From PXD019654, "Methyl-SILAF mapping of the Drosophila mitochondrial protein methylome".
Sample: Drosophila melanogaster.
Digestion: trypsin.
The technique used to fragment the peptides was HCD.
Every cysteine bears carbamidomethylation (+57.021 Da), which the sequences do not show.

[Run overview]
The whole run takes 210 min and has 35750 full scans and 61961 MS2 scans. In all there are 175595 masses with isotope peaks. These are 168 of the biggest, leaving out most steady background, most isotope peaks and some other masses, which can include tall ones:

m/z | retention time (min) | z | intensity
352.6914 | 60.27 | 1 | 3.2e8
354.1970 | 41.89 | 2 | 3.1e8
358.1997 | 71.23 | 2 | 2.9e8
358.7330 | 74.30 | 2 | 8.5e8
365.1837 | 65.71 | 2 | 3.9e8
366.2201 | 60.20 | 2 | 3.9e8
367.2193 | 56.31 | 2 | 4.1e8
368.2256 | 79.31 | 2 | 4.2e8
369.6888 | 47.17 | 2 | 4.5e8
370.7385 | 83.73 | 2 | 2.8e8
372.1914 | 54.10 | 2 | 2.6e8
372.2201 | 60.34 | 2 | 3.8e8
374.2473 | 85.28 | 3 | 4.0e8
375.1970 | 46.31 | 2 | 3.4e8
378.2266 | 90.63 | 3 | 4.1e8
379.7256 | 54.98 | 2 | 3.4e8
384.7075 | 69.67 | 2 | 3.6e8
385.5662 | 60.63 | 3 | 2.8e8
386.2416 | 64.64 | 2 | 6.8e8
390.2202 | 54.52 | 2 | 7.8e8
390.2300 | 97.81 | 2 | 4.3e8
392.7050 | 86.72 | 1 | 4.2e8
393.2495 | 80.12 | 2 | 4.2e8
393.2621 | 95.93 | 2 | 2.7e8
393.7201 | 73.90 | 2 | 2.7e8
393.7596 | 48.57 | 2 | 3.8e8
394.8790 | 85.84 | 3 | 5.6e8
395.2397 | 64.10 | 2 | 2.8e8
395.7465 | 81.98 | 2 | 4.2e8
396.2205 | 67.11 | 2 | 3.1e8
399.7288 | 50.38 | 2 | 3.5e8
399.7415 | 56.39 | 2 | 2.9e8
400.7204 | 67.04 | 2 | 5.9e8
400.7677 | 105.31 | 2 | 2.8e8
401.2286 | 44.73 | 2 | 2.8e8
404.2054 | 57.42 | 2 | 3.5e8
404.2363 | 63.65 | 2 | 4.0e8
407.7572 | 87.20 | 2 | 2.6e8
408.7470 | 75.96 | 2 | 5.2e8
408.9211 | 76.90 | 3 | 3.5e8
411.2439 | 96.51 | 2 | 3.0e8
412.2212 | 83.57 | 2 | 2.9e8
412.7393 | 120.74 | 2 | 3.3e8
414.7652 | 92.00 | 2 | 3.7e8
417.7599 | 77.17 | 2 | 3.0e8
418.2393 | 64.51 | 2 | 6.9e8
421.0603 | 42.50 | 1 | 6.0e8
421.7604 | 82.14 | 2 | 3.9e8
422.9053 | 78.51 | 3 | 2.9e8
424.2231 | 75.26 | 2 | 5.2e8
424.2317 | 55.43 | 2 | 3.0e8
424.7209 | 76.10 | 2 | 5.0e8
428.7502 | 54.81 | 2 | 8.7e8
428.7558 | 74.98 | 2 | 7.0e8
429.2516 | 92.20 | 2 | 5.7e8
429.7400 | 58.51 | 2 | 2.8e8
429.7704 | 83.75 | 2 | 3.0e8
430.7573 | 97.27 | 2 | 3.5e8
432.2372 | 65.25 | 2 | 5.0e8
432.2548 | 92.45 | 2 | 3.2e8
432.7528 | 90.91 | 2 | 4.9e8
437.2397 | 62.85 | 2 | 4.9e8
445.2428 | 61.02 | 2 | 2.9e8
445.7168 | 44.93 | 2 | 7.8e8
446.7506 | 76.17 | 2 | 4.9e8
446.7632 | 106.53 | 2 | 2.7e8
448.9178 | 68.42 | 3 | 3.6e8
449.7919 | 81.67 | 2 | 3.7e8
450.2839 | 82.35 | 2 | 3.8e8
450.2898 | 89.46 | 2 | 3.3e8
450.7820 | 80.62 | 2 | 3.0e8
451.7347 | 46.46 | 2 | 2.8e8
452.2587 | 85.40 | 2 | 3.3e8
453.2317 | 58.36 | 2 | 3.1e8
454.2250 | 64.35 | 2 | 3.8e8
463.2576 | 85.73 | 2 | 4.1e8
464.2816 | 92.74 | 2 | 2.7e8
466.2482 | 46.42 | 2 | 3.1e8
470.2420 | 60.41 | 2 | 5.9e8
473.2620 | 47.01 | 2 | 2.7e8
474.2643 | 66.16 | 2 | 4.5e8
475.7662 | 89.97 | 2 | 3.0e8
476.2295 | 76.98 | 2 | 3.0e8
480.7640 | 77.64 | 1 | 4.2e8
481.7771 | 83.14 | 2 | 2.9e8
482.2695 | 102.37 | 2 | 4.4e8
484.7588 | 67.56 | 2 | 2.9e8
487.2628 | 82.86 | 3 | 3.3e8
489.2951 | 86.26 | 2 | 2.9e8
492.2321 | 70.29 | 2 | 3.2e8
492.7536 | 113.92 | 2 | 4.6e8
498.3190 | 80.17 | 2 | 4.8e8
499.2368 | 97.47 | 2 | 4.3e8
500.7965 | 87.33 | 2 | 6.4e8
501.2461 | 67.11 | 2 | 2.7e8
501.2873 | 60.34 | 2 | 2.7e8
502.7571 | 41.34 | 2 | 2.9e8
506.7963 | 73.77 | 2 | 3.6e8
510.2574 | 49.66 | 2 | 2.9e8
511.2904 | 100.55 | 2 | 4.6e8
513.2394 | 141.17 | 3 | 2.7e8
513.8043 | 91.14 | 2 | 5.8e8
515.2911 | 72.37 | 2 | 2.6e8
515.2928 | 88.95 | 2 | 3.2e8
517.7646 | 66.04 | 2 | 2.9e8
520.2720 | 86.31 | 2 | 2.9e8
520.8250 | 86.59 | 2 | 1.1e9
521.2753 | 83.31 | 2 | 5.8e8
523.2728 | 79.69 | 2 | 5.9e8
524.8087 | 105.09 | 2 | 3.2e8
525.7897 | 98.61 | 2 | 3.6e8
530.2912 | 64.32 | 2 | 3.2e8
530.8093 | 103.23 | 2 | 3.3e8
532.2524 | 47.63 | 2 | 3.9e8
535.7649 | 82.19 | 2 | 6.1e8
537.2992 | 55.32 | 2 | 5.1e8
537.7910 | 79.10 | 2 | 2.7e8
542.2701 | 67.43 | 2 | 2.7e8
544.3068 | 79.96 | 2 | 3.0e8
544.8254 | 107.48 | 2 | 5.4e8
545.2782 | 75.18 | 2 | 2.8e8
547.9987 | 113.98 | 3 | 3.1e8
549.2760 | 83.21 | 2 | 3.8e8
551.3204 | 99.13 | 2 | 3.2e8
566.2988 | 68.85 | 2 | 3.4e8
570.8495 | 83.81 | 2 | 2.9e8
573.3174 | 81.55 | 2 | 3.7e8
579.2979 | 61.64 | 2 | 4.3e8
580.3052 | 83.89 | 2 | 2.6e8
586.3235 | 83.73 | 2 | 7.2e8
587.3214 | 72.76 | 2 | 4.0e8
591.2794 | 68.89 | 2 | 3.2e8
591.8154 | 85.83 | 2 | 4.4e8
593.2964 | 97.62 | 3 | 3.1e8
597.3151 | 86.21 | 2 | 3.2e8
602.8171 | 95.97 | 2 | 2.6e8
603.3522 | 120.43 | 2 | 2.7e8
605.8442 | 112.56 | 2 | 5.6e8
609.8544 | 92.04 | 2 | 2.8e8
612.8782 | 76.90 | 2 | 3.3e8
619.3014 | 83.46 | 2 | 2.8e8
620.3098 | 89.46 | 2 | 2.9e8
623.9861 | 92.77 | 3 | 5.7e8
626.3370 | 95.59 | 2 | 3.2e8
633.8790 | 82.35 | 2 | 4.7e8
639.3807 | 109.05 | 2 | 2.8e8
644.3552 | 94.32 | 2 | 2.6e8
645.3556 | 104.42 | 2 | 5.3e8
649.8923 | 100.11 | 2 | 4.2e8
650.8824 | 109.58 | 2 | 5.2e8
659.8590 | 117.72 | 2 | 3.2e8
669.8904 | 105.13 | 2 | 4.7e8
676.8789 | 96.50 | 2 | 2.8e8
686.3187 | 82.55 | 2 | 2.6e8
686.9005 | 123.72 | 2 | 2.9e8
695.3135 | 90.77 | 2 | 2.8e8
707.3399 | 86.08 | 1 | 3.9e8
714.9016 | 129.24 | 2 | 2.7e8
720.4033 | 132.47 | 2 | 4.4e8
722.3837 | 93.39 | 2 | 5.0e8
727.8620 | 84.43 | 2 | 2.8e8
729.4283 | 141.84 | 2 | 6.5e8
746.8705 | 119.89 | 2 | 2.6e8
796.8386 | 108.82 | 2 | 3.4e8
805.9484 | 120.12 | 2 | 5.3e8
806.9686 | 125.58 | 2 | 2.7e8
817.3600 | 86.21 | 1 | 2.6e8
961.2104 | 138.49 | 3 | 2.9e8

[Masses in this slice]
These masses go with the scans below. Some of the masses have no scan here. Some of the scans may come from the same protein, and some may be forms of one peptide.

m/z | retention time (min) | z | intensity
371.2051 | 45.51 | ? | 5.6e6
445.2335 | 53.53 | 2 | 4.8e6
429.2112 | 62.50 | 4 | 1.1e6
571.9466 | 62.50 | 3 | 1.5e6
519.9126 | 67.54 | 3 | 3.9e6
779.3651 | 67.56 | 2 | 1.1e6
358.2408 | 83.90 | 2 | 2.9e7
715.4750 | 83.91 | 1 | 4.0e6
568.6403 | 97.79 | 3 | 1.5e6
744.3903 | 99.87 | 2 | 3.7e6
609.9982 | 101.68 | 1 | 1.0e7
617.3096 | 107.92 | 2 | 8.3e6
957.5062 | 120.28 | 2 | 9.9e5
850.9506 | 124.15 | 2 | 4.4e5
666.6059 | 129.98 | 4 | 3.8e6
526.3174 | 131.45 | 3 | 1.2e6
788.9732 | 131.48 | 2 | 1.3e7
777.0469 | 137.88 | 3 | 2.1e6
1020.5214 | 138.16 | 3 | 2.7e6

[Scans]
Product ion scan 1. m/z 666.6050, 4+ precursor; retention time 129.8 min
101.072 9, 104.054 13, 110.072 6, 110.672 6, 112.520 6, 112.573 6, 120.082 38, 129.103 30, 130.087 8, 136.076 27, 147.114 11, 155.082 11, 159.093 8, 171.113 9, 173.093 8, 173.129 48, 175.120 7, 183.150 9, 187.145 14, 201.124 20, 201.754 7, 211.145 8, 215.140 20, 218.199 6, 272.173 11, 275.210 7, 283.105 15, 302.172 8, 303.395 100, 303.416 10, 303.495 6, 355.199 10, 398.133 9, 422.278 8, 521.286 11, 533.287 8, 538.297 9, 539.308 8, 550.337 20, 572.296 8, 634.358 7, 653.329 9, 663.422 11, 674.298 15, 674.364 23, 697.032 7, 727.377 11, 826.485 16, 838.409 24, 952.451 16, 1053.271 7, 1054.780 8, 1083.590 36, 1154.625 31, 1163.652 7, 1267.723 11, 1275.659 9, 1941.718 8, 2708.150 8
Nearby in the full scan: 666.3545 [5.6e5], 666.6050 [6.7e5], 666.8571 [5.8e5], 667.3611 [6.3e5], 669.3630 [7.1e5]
Peak assignments: y1 147.114, y2 275.210, y3 422.278, y5 550.337, y6 663.422, y7 826.485, y9 1083.590, y10 1154.625, y11 2+ 634.358, b2 201.124, b5 538.297, b6 653.329, b8 838.409, b9 952.451, y1-H2O 129.103, y1-NH3 130.087, y9-H2O 2+ 533.287, a2 173.129, internal-IG 171.113, internal-LT-CO 187.145, internal-LT 215.140, internal-SLT 302.172, immonium Q 101.072, immonium H 110.072, immonium F 120.082, immonium Y 136.076
Top candidate: SLSHLDGQNAASLTLAEQYIGAFKK at M+1 0.99
Source protein: SD03319p (Stoml2, Q8T3K9)

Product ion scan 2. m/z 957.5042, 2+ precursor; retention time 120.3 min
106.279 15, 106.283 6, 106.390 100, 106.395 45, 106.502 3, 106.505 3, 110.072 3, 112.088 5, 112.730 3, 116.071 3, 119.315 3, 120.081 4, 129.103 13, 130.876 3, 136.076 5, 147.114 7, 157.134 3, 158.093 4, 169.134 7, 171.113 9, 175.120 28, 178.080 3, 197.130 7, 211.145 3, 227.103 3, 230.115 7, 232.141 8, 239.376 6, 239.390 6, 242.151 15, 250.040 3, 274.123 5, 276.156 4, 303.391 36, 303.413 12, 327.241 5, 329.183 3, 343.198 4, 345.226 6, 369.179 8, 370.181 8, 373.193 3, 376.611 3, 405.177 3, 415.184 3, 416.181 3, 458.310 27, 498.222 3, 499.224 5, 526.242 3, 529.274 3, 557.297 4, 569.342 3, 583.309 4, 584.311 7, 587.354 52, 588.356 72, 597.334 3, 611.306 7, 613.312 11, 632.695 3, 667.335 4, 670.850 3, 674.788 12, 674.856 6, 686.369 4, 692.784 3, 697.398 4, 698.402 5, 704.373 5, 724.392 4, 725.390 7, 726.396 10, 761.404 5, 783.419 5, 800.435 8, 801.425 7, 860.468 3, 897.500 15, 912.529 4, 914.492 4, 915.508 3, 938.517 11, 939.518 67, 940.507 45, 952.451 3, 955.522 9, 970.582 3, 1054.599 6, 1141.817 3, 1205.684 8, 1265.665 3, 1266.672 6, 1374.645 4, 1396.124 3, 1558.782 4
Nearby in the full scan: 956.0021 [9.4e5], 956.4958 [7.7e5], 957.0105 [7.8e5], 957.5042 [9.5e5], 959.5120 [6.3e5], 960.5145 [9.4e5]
Peak assignments: -
Top candidate: unassigned

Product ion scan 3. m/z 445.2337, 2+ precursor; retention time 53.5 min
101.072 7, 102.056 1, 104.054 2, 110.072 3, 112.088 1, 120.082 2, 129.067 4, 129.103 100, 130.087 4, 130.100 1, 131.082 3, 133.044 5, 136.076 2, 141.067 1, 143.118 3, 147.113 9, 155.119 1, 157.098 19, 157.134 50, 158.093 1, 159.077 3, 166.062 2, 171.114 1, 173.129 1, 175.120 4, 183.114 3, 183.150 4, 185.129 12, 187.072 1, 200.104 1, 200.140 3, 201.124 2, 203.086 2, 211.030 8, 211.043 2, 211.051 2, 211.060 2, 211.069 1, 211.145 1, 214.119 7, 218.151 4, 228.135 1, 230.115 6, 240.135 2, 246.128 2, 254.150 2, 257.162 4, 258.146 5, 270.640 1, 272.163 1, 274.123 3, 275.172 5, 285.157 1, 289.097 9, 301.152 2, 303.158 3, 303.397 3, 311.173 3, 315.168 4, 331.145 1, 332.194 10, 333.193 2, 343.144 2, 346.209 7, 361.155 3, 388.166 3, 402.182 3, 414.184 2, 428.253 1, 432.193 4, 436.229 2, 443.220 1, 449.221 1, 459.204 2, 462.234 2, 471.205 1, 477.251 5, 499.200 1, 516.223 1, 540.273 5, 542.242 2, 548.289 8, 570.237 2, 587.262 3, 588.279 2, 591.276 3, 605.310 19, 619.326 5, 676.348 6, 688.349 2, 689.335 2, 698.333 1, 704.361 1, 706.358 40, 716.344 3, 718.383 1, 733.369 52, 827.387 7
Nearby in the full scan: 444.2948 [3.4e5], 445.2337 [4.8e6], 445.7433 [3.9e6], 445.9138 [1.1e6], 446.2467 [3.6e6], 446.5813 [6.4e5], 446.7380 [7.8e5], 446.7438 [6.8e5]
Peak assignments: y1 147.113, y2 218.151, y3 332.194, y5 605.310, y5 2+ 303.158, y6 676.348, y7 733.369, b2 157.098, b3 214.119, b4 285.157, y1-NH3 130.087, y2-H2O 200.140, y2-NH3 201.124, y3-NH3 315.168, y4-NH3 428.253, y5-NH3 588.279, y7-NH3 716.344, a2 129.103, a4 257.162, prec-H2O 2+ 436.229, internal-GA-CO 101.072, internal-GA 129.067, internal-LN 228.135, internal-CL-CO 246.128, internal-CL 274.123, internal-GAC 289.097, internal-CLN 388.166, internal-GACL 402.182, internal-ACLN 459.204, immonium C(cam) 133.044
Top candidate: GVGACLNAK 0.99
Source protein: SD03319p (Stoml2, Q8T3K9)

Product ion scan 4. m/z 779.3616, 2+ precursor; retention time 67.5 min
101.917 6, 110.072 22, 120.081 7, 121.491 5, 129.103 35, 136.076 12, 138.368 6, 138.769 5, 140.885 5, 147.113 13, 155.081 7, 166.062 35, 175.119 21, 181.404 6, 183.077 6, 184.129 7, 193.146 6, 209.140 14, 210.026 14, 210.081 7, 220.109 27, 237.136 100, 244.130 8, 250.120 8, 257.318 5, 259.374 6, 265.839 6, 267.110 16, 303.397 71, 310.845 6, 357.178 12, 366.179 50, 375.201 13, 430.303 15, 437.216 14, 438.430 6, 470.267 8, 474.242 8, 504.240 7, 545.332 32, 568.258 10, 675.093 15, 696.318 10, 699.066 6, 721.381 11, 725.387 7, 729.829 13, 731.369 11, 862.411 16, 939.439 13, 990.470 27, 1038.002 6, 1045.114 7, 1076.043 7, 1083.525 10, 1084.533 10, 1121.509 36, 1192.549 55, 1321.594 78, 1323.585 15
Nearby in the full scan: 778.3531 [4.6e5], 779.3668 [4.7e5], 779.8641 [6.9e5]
Peak assignments: y1 175.119, y3 375.201, y4 504.240, y6 731.369, y7 862.411, y8 990.470, y9 1121.509, y10 1192.549, y11 1321.594, y12 2+ 729.829, b2 237.136, b3 366.179, b4 437.216, b5 568.258, b6 696.318, a2 209.140, internal-HE 267.110, internal-QVE 357.178, immonium H 110.072
Top candidate: VHEAMQMQVEAER 0.99
Source protein: SD03319p (Stoml2, Q8T3K9)

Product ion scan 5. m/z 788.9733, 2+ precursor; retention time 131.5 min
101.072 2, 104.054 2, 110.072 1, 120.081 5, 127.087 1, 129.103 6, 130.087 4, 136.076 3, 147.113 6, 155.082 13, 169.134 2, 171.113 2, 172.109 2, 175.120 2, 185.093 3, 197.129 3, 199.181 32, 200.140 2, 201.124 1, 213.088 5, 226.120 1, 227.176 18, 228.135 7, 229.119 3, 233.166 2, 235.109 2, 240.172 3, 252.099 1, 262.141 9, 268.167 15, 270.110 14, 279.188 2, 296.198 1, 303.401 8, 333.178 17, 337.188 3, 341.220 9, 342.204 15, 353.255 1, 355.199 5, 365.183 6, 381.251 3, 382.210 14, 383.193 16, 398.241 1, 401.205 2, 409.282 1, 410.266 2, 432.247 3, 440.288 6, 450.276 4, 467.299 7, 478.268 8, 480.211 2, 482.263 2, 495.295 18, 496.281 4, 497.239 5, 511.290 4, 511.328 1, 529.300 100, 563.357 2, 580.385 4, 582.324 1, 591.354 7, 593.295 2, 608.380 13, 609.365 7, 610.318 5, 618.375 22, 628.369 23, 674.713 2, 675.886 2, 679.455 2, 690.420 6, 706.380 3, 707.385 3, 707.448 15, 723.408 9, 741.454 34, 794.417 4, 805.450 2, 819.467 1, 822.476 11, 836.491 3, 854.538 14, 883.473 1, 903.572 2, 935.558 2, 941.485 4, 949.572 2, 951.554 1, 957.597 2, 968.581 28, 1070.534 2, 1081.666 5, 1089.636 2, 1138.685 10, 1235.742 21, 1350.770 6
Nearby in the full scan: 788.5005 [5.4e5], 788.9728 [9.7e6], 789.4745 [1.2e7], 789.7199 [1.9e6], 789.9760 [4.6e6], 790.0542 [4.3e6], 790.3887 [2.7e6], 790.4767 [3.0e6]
Peak assignments: y1 147.113, y2 262.141, y3 333.178, y4 432.247, y5 529.300, y6 628.369, y7 741.454, y8 854.538, y9 968.581, y10 1081.666, y11 1138.685, y12 1235.742, y12 2+ 618.375, y13 1350.770, y13 2+ 675.886, b2 227.176, b3 342.204, b5 496.281, b6 609.365, b7 723.408, b8 836.491, b9 949.572, y1-H2O 129.103, y1-NH3 130.087, y5-H2O 511.290, y9-NH3 951.554, b5-H2O 478.268, b6-H2O 591.354, b7-NH3 706.380, b8-NH3 819.467, a2 199.181, internal-PG-CO 127.087, internal-PG 155.082, internal-VP-CO 169.134, internal-GL 171.113, internal-DP-CO 185.093, internal-VP 197.129, internal-LN-CO 200.140, internal-LD-CO 201.124, internal-DP 213.088, internal-LN 228.135, internal-LD 229.119, internal-PGL 268.167, internal-DPG 270.110, internal-VPV 296.198, internal-LNI 341.220, internal-PGLN 382.210, internal-LDPG 383.193, internal-GLNI 398.241, internal-LVPV 409.282, internal-NILV 440.288, internal-PGLNI 495.295, internal-PGLNIL 608.380
Top candidate: ILDPGLNILVPVADK 0.99
Source protein: SD03319p (Stoml2, Q8T3K9)

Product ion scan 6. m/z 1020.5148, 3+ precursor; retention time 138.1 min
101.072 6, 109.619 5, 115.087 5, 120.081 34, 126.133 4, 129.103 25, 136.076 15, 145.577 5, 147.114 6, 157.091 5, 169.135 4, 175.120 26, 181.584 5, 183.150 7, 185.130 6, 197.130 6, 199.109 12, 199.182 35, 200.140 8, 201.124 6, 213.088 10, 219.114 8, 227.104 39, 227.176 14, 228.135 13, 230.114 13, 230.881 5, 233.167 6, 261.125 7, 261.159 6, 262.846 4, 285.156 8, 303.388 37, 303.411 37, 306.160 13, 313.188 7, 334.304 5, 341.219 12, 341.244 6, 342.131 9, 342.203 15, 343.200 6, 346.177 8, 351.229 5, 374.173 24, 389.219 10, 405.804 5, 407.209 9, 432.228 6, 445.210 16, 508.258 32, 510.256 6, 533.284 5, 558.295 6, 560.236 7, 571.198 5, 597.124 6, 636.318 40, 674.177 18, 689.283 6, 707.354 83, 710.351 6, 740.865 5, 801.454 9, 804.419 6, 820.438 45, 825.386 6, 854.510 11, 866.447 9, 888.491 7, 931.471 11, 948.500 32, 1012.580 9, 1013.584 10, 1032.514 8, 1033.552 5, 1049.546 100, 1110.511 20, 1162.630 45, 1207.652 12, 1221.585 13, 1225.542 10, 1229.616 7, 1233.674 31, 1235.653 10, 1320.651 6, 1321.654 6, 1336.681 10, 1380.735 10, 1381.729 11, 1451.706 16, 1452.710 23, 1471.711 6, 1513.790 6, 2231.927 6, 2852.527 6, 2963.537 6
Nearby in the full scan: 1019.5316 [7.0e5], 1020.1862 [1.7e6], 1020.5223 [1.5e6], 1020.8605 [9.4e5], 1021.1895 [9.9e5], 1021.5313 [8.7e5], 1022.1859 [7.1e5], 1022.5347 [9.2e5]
Peak assignments: y1 175.120, y2 306.160, y3 407.209, y4 508.258, y5 636.318, y6 707.354, y7 820.438, y8 948.500, y9 1049.546, y10 1162.630, y11 1233.674, y12 1380.735, b2 227.176, b3 342.203, b7 801.454, b8 888.491, b11 1207.652, b12 1336.681, b13 1451.706, y8-NH3 931.471, y9-NH3 1032.514, b9-H2O 1033.552, a2 199.182, internal-AI 185.130, internal-PE-CO 199.109, internal-KA 200.140, internal-DP 213.088, internal-FA 219.114, internal-PE 227.104, internal-TQ 230.114, internal-PY 261.125, internal-QLA 313.188, internal-EDP 342.131, internal-ITQ 343.200, internal-PEF 374.173, internal-PYK 389.219, internal-PEFA 445.210, internal-PEFAI 558.295, internal-PYKASY 710.351, immonium Q 101.072, immonium F 120.081, immonium Y 136.076, y12 13C 1381.729, b13 13C 1452.710
Top candidate: IIDPYKASYGVEDPEFAITQLAQTTMR at M+2 0.99
Source protein: SD03319p (Stoml2, Q8T3K9)

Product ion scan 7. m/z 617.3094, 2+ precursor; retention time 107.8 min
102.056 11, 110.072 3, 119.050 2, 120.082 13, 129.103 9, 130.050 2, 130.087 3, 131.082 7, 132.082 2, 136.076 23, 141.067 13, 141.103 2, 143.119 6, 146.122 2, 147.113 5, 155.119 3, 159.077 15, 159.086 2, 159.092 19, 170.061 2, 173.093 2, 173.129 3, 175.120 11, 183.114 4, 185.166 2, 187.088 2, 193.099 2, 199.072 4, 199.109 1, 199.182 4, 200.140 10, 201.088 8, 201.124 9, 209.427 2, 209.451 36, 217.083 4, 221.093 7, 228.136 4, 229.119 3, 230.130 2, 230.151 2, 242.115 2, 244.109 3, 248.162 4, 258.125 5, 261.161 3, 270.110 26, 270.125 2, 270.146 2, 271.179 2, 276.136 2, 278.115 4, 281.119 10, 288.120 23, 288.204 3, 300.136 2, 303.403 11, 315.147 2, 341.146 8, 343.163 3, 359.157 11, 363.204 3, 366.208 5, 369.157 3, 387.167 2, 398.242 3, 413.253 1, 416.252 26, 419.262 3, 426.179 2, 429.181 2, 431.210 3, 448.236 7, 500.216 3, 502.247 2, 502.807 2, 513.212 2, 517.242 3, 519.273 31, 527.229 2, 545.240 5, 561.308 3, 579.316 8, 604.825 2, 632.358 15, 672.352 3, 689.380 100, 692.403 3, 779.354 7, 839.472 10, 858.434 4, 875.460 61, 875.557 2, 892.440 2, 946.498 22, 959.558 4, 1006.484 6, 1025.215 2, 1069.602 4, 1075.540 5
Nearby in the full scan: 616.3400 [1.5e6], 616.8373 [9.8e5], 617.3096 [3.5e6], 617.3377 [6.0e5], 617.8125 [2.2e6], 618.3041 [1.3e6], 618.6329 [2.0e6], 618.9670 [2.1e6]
Peak assignments: y1 175.120, y2 288.204, y3 448.236, y4 519.273, y5 632.358, y6 689.380, y7 875.460, y8 946.498, y9 1075.540, b2 159.077, b3 288.120, b4 359.157, b5 545.240, y2-NH3 271.179, y3-NH3 431.210, y4-NH3 502.247, y6-NH3 672.352, y7-NH3 858.434, b2-H2O 141.067, b3-H2O 270.110, b4-H2O 341.146, b5-H2O 527.229, a2 131.082, a5 517.242, internal-EA-CO 173.093, internal-SE-H2O 199.072, internal-EA 201.088, internal-SE 217.083, internal-AW-CO 230.130, internal-WG 244.109, internal-AW 258.125, internal-AWG 315.147, internal-EAW-H2O 369.157, internal-EAW 387.167, immonium E 102.056, immonium W 159.092
Top candidate: ASEAWGIACLR 0.99
Source protein: SD03319p (Stoml2, Q8T3K9)

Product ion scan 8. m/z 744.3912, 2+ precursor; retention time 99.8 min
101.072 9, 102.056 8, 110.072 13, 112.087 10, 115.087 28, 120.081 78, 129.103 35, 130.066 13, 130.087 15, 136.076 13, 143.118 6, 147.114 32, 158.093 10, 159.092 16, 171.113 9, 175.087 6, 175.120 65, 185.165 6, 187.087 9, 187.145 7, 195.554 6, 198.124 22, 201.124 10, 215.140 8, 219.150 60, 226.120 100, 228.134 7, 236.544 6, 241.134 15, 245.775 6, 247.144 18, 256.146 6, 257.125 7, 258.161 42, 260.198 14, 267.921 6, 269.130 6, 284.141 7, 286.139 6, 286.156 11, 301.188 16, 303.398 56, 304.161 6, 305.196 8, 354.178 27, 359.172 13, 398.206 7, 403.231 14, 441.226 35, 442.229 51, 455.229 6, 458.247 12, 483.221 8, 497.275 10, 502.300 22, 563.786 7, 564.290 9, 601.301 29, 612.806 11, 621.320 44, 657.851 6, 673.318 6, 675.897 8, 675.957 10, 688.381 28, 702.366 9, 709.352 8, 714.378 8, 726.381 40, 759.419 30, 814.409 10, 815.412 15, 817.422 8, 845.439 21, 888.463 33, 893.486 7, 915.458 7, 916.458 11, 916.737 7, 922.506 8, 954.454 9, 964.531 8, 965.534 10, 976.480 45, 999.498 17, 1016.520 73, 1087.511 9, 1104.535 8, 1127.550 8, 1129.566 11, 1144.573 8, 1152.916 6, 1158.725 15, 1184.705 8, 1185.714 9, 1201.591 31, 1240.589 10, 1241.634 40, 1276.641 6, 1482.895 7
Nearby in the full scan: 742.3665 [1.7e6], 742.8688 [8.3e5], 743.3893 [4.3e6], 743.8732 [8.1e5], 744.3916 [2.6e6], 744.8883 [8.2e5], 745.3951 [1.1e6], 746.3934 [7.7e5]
Peak assignments: y1 175.120, y2 304.161, y3 403.231, y4 502.300, y5 688.381, y6 759.419, y7 888.463, y8 1016.520, y9 1144.573, y10 1241.634, y10 2+ 621.320, b2 247.144, y1-NH3 158.093, y2-H2O 286.156, y8-NH3 999.498, y9-NH3 1127.550, y9-H2O 2+ 563.786, y10-NH3 2+ 612.806, b4-NH3 455.229, a2 219.150, internal-PQQ 354.178, internal-PQQE 483.221, immonium Q 101.072, immonium E 102.056, immonium R-NH3 112.087, immonium F 120.081, immonium W 159.092, y9-H2O 2+ 13C 564.290
Top candidate: FVPQQEAWVVER 0.99
Source protein: SD03319p (Stoml2, Q8T3K9)

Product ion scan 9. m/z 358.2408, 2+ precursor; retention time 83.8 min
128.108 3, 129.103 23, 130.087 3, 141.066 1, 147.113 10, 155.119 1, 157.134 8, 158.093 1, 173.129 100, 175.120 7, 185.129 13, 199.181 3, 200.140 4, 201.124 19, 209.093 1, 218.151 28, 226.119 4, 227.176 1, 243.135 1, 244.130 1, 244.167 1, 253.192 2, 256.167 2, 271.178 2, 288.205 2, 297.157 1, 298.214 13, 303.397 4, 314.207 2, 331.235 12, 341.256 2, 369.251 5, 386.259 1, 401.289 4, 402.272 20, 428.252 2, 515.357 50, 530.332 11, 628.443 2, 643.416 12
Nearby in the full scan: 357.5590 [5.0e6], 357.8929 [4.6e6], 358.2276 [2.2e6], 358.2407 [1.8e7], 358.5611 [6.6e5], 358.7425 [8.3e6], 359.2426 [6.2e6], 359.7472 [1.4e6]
Peak assignments: y1 147.113, y2 218.151, y3 331.235, y4 402.272, y5 515.357, y6 628.443, b2 201.124, b3 314.207, y1-H2O 129.103, y1-NH3 130.087, y2-H2O 200.140, a2 173.129, internal-LL-CO 199.181, internal-LL 227.176, internal-AIA 256.167, internal-LLA 298.214, internal-LAIA 369.251
Top candidate: SLLAIAK 0.99
Source protein: SD03319p (Stoml2, Q8T3K9)
Likely also present: LADKLEIIR [z=3] - y1 175.120, b2 185.129, y2 288.205, y3 401.289, b4 428.252, y4 530.332, y5 643.416

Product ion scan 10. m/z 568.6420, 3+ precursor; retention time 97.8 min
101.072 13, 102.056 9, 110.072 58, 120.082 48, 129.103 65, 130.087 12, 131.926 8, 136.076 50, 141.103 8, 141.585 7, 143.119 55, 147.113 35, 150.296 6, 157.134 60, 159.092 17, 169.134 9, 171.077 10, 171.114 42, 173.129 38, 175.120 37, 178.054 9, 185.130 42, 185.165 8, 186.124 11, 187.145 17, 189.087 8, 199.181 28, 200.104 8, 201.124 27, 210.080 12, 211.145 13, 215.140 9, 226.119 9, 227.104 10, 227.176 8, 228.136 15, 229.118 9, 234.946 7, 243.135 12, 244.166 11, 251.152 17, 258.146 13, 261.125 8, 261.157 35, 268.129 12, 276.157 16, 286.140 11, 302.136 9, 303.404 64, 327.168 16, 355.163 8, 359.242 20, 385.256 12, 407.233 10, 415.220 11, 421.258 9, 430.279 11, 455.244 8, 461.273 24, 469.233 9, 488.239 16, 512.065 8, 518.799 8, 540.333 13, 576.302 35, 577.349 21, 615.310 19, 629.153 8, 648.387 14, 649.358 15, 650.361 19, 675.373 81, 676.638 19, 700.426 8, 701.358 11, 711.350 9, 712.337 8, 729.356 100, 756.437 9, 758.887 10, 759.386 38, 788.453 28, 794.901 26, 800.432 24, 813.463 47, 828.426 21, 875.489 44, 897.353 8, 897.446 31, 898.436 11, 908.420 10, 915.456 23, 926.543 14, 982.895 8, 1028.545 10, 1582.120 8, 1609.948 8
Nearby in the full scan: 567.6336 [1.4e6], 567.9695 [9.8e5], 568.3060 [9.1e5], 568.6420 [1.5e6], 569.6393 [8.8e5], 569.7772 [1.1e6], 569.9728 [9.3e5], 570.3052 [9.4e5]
Peak assignments: y1 147.113, y2 261.157, y4 461.273, y5 576.302, y6 675.373, y7 788.453, y8 875.489, b5 615.310, b6 729.356, b7 828.426, b8 915.456, b9 1028.545, y1-H2O 129.103, y1-NH3 130.087, b6-H2O 711.350, b6-NH3 712.337, b8-H2O 897.446, b8-NH3 898.436, a1 102.056, a6 701.358, a7 800.432, internal-VDS 302.136, internal-SIVD 415.220
Top candidate: ERESLNVSIVDSINK at M+1 0.99
Source protein: SD03319p (Stoml2, Q8T3K9)

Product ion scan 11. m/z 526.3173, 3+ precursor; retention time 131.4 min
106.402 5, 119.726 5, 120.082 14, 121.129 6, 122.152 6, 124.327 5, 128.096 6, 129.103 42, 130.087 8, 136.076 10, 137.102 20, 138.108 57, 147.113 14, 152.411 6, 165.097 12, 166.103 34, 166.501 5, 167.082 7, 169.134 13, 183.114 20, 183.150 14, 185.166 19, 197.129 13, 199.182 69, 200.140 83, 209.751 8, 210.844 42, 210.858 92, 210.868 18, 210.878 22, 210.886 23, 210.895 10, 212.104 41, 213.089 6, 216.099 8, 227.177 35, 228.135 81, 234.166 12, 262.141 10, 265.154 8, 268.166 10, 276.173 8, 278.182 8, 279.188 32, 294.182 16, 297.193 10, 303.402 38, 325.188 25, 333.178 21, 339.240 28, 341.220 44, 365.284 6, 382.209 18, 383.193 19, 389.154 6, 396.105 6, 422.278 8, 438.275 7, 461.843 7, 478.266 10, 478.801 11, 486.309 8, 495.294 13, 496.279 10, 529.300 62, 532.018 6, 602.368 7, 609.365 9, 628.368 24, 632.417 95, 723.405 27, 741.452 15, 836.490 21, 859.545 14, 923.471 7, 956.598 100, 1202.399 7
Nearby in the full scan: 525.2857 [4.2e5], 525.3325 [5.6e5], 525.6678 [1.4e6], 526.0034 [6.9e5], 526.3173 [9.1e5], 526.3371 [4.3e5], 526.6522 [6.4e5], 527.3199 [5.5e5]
The same neutral mass as scan 5, in a different charge state and at about the same time. The peaks in common include scan 5's b7, b8, y1, y2, y3, y5, y6 and y7.
Peak assignments: y1 147.113, y2 262.141, y3 333.178, y5 529.300, y5 2+ 265.154, y6 628.368, y7 741.452, b2 227.177, b5 496.279, b6 609.365, b7 723.405, b8 836.490, y1-H2O 129.103, y1-NH3 130.087, b5-H2O 478.266, a2 199.182, internal-PGL 268.166, internal-LNI 341.220, internal-PGLN 382.209, internal-LDPG 383.193, internal-PGLNI 495.294
Top candidate: ILDPGLNILVPVADK 0.99
Source protein: SD03319p (Stoml2, Q8T3K9)

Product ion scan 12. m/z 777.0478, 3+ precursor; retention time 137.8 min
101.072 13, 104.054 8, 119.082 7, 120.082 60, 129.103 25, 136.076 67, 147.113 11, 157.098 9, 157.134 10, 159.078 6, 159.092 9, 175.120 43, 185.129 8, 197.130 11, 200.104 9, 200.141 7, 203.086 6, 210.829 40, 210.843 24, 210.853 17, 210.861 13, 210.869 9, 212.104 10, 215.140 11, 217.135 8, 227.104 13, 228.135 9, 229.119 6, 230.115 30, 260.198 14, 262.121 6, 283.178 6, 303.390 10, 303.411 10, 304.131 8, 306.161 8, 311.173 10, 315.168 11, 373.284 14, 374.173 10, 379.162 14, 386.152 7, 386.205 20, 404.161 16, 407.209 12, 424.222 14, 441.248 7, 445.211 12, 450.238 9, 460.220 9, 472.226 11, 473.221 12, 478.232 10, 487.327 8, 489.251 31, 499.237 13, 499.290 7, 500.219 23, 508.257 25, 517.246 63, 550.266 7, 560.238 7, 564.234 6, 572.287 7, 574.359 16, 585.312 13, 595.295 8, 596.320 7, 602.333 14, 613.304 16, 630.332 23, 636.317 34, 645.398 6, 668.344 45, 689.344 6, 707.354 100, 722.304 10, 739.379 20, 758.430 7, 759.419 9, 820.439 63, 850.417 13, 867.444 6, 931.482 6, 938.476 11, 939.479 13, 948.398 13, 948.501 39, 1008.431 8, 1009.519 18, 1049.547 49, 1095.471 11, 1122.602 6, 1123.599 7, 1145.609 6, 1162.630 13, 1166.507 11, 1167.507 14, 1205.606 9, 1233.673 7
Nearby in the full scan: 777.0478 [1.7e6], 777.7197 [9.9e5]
Peak assignments: y1 175.120, y2 306.161, y3 407.209, y4 508.257, y5 636.317, y6 707.354, y7 820.439, y8 948.501, y9 1049.547, y10 1162.630, y11 1233.673, b2 159.078, b4 379.162, b5 478.232, b7 722.304, b9 948.398, b10 1095.471, b11 1166.507, y6-H2O 689.344, y10-NH3 1145.609, b3-H2O 304.131, b5-H2O 460.220, a5 450.238, internal-PEF 374.173, internal-QLAQ 441.248, internal-PEFA 445.211, immonium Q 101.072, immonium M 104.054, immonium F 120.082, immonium Y 136.076, b11 13C 1167.507
Top candidate: ASYGVEDPEFAITQLAQTTMR at M+1 0.99
Source protein: SD03319p (Stoml2, Q8T3K9)

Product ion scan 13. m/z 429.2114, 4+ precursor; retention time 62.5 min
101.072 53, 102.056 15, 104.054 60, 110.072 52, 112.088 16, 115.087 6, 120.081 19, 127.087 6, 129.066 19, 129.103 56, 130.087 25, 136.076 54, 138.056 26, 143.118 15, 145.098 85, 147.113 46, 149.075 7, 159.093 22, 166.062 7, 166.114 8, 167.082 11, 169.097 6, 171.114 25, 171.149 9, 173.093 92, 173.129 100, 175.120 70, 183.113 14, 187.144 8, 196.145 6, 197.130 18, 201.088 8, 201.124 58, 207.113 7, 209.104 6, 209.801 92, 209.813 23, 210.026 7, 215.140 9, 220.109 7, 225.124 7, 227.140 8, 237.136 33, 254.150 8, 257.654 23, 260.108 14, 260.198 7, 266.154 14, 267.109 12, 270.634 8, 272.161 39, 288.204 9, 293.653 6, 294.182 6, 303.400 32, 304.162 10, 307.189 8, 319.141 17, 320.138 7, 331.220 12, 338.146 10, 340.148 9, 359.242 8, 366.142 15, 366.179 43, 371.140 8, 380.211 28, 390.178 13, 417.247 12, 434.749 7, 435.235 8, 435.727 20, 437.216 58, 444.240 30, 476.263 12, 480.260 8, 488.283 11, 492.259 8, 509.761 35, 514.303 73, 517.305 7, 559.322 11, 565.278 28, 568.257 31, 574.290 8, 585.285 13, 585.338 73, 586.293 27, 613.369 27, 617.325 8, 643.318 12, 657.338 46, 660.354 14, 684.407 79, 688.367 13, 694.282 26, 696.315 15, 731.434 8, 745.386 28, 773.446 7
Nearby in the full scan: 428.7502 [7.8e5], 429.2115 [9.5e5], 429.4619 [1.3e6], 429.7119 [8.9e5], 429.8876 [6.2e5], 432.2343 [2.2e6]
Against scan 4, this peptide measures about 156.11 Da heavier. The peaks in common include that scan's b2, b3, b4, b5, b6 and y1.
Peak assignments: y1 175.120, y2 331.220, y2 2+ 166.114, y4 2+ 266.154, y6 2+ 380.211, y7 2+ 444.240, y8 2+ 509.761, b2 237.136, b3 366.179, b4 437.216, b5 568.257, b6 696.315, y5-NH3 643.318, y7-H2O 2+ 435.235, y7-NH3 2+ 435.727, y9-NH3 2+ 565.278, b6-NH3 2+ 340.148, internal-HEA-H2O 320.138, internal-HEA 338.146, immonium Q 101.072, immonium E 102.056, immonium M 104.054, immonium H 110.072, immonium R-NH3 112.088
Top candidate: VHEAMQMQVEAERR 0.99
Source protein: SD03319p (Stoml2, Q8T3K9)
Likely also present: TAVAPIER [z=2] - b2 173.093, b3 272.161, y2 304.162, y3 417.247, y4 514.303, y5 585.338, y6 684.407

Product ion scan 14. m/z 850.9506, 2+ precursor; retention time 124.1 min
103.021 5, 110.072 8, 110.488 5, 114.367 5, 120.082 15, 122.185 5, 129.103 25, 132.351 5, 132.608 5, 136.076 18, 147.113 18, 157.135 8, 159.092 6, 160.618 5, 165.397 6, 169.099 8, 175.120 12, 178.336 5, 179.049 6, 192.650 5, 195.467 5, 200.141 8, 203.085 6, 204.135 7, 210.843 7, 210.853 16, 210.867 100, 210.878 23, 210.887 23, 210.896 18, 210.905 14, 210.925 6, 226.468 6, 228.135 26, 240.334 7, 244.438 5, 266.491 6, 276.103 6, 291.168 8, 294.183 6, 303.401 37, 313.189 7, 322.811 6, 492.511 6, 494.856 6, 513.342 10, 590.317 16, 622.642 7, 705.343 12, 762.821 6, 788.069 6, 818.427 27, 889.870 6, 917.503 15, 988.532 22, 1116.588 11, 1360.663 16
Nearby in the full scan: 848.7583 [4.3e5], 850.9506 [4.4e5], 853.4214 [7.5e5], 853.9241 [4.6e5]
Peak assignments: y1 147.113, y2 204.135, y3 291.168, y6 590.317, y7 705.343, y8 818.427, y9 917.503, y10 988.532, y11 1116.588, y13 1360.663, b3 228.135, y1-H2O 129.103, a3 200.141
Top candidate: GGIIDEQAVLDGLESGK 0.90
Source protein: GH03305p (Phgdh, Q9VKI8)

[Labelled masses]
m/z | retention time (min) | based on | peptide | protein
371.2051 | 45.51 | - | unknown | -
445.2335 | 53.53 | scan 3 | GVGACLNAK | Stoml2
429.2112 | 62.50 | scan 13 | VHEAMQMQVEAERR | Stoml2
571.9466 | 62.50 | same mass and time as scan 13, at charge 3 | VHEAMQMQVEAERR | Stoml2
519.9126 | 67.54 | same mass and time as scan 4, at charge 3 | VHEAMQMQVEAER | Stoml2
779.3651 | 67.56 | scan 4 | VHEAMQMQVEAER | Stoml2
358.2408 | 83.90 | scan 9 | SLLAIAK | Stoml2
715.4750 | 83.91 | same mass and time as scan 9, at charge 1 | SLLAIAK | Stoml2
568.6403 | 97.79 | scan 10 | ERESLNVSIVDSINK at M+1 | Stoml2
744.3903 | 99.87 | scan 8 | FVPQQEAWVVER | Stoml2
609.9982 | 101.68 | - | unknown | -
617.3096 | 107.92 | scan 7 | ASEAWGIACLR | Stoml2
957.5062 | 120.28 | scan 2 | unknown | -
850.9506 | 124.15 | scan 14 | GGIIDEQAVLDGLESGK | Phgdh
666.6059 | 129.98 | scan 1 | SLSHLDGQNAASLTLAEQYIGAFKK at M+1 | Stoml2
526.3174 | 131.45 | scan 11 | ILDPGLNILVPVADK | Stoml2
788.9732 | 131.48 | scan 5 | ILDPGLNILVPVADK | Stoml2
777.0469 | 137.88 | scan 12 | ASYGVEDPEFAITQLAQTTMR at M+1 | Stoml2
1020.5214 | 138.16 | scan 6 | IIDPYKASYGVEDPEFAITQLAQTTMR at M+2 | Stoml2

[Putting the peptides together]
- Scans 1, 3, 4, 5, 6, 7, 8, 9, 10, 11, 12 and 13: 11 peptides of SD03319p (Stoml2, Q8T3K9). These scans cover residues 48-59, 66-80, 117-143, 157-182, 194-207, 265-296 and 342-350 of its 369 residues.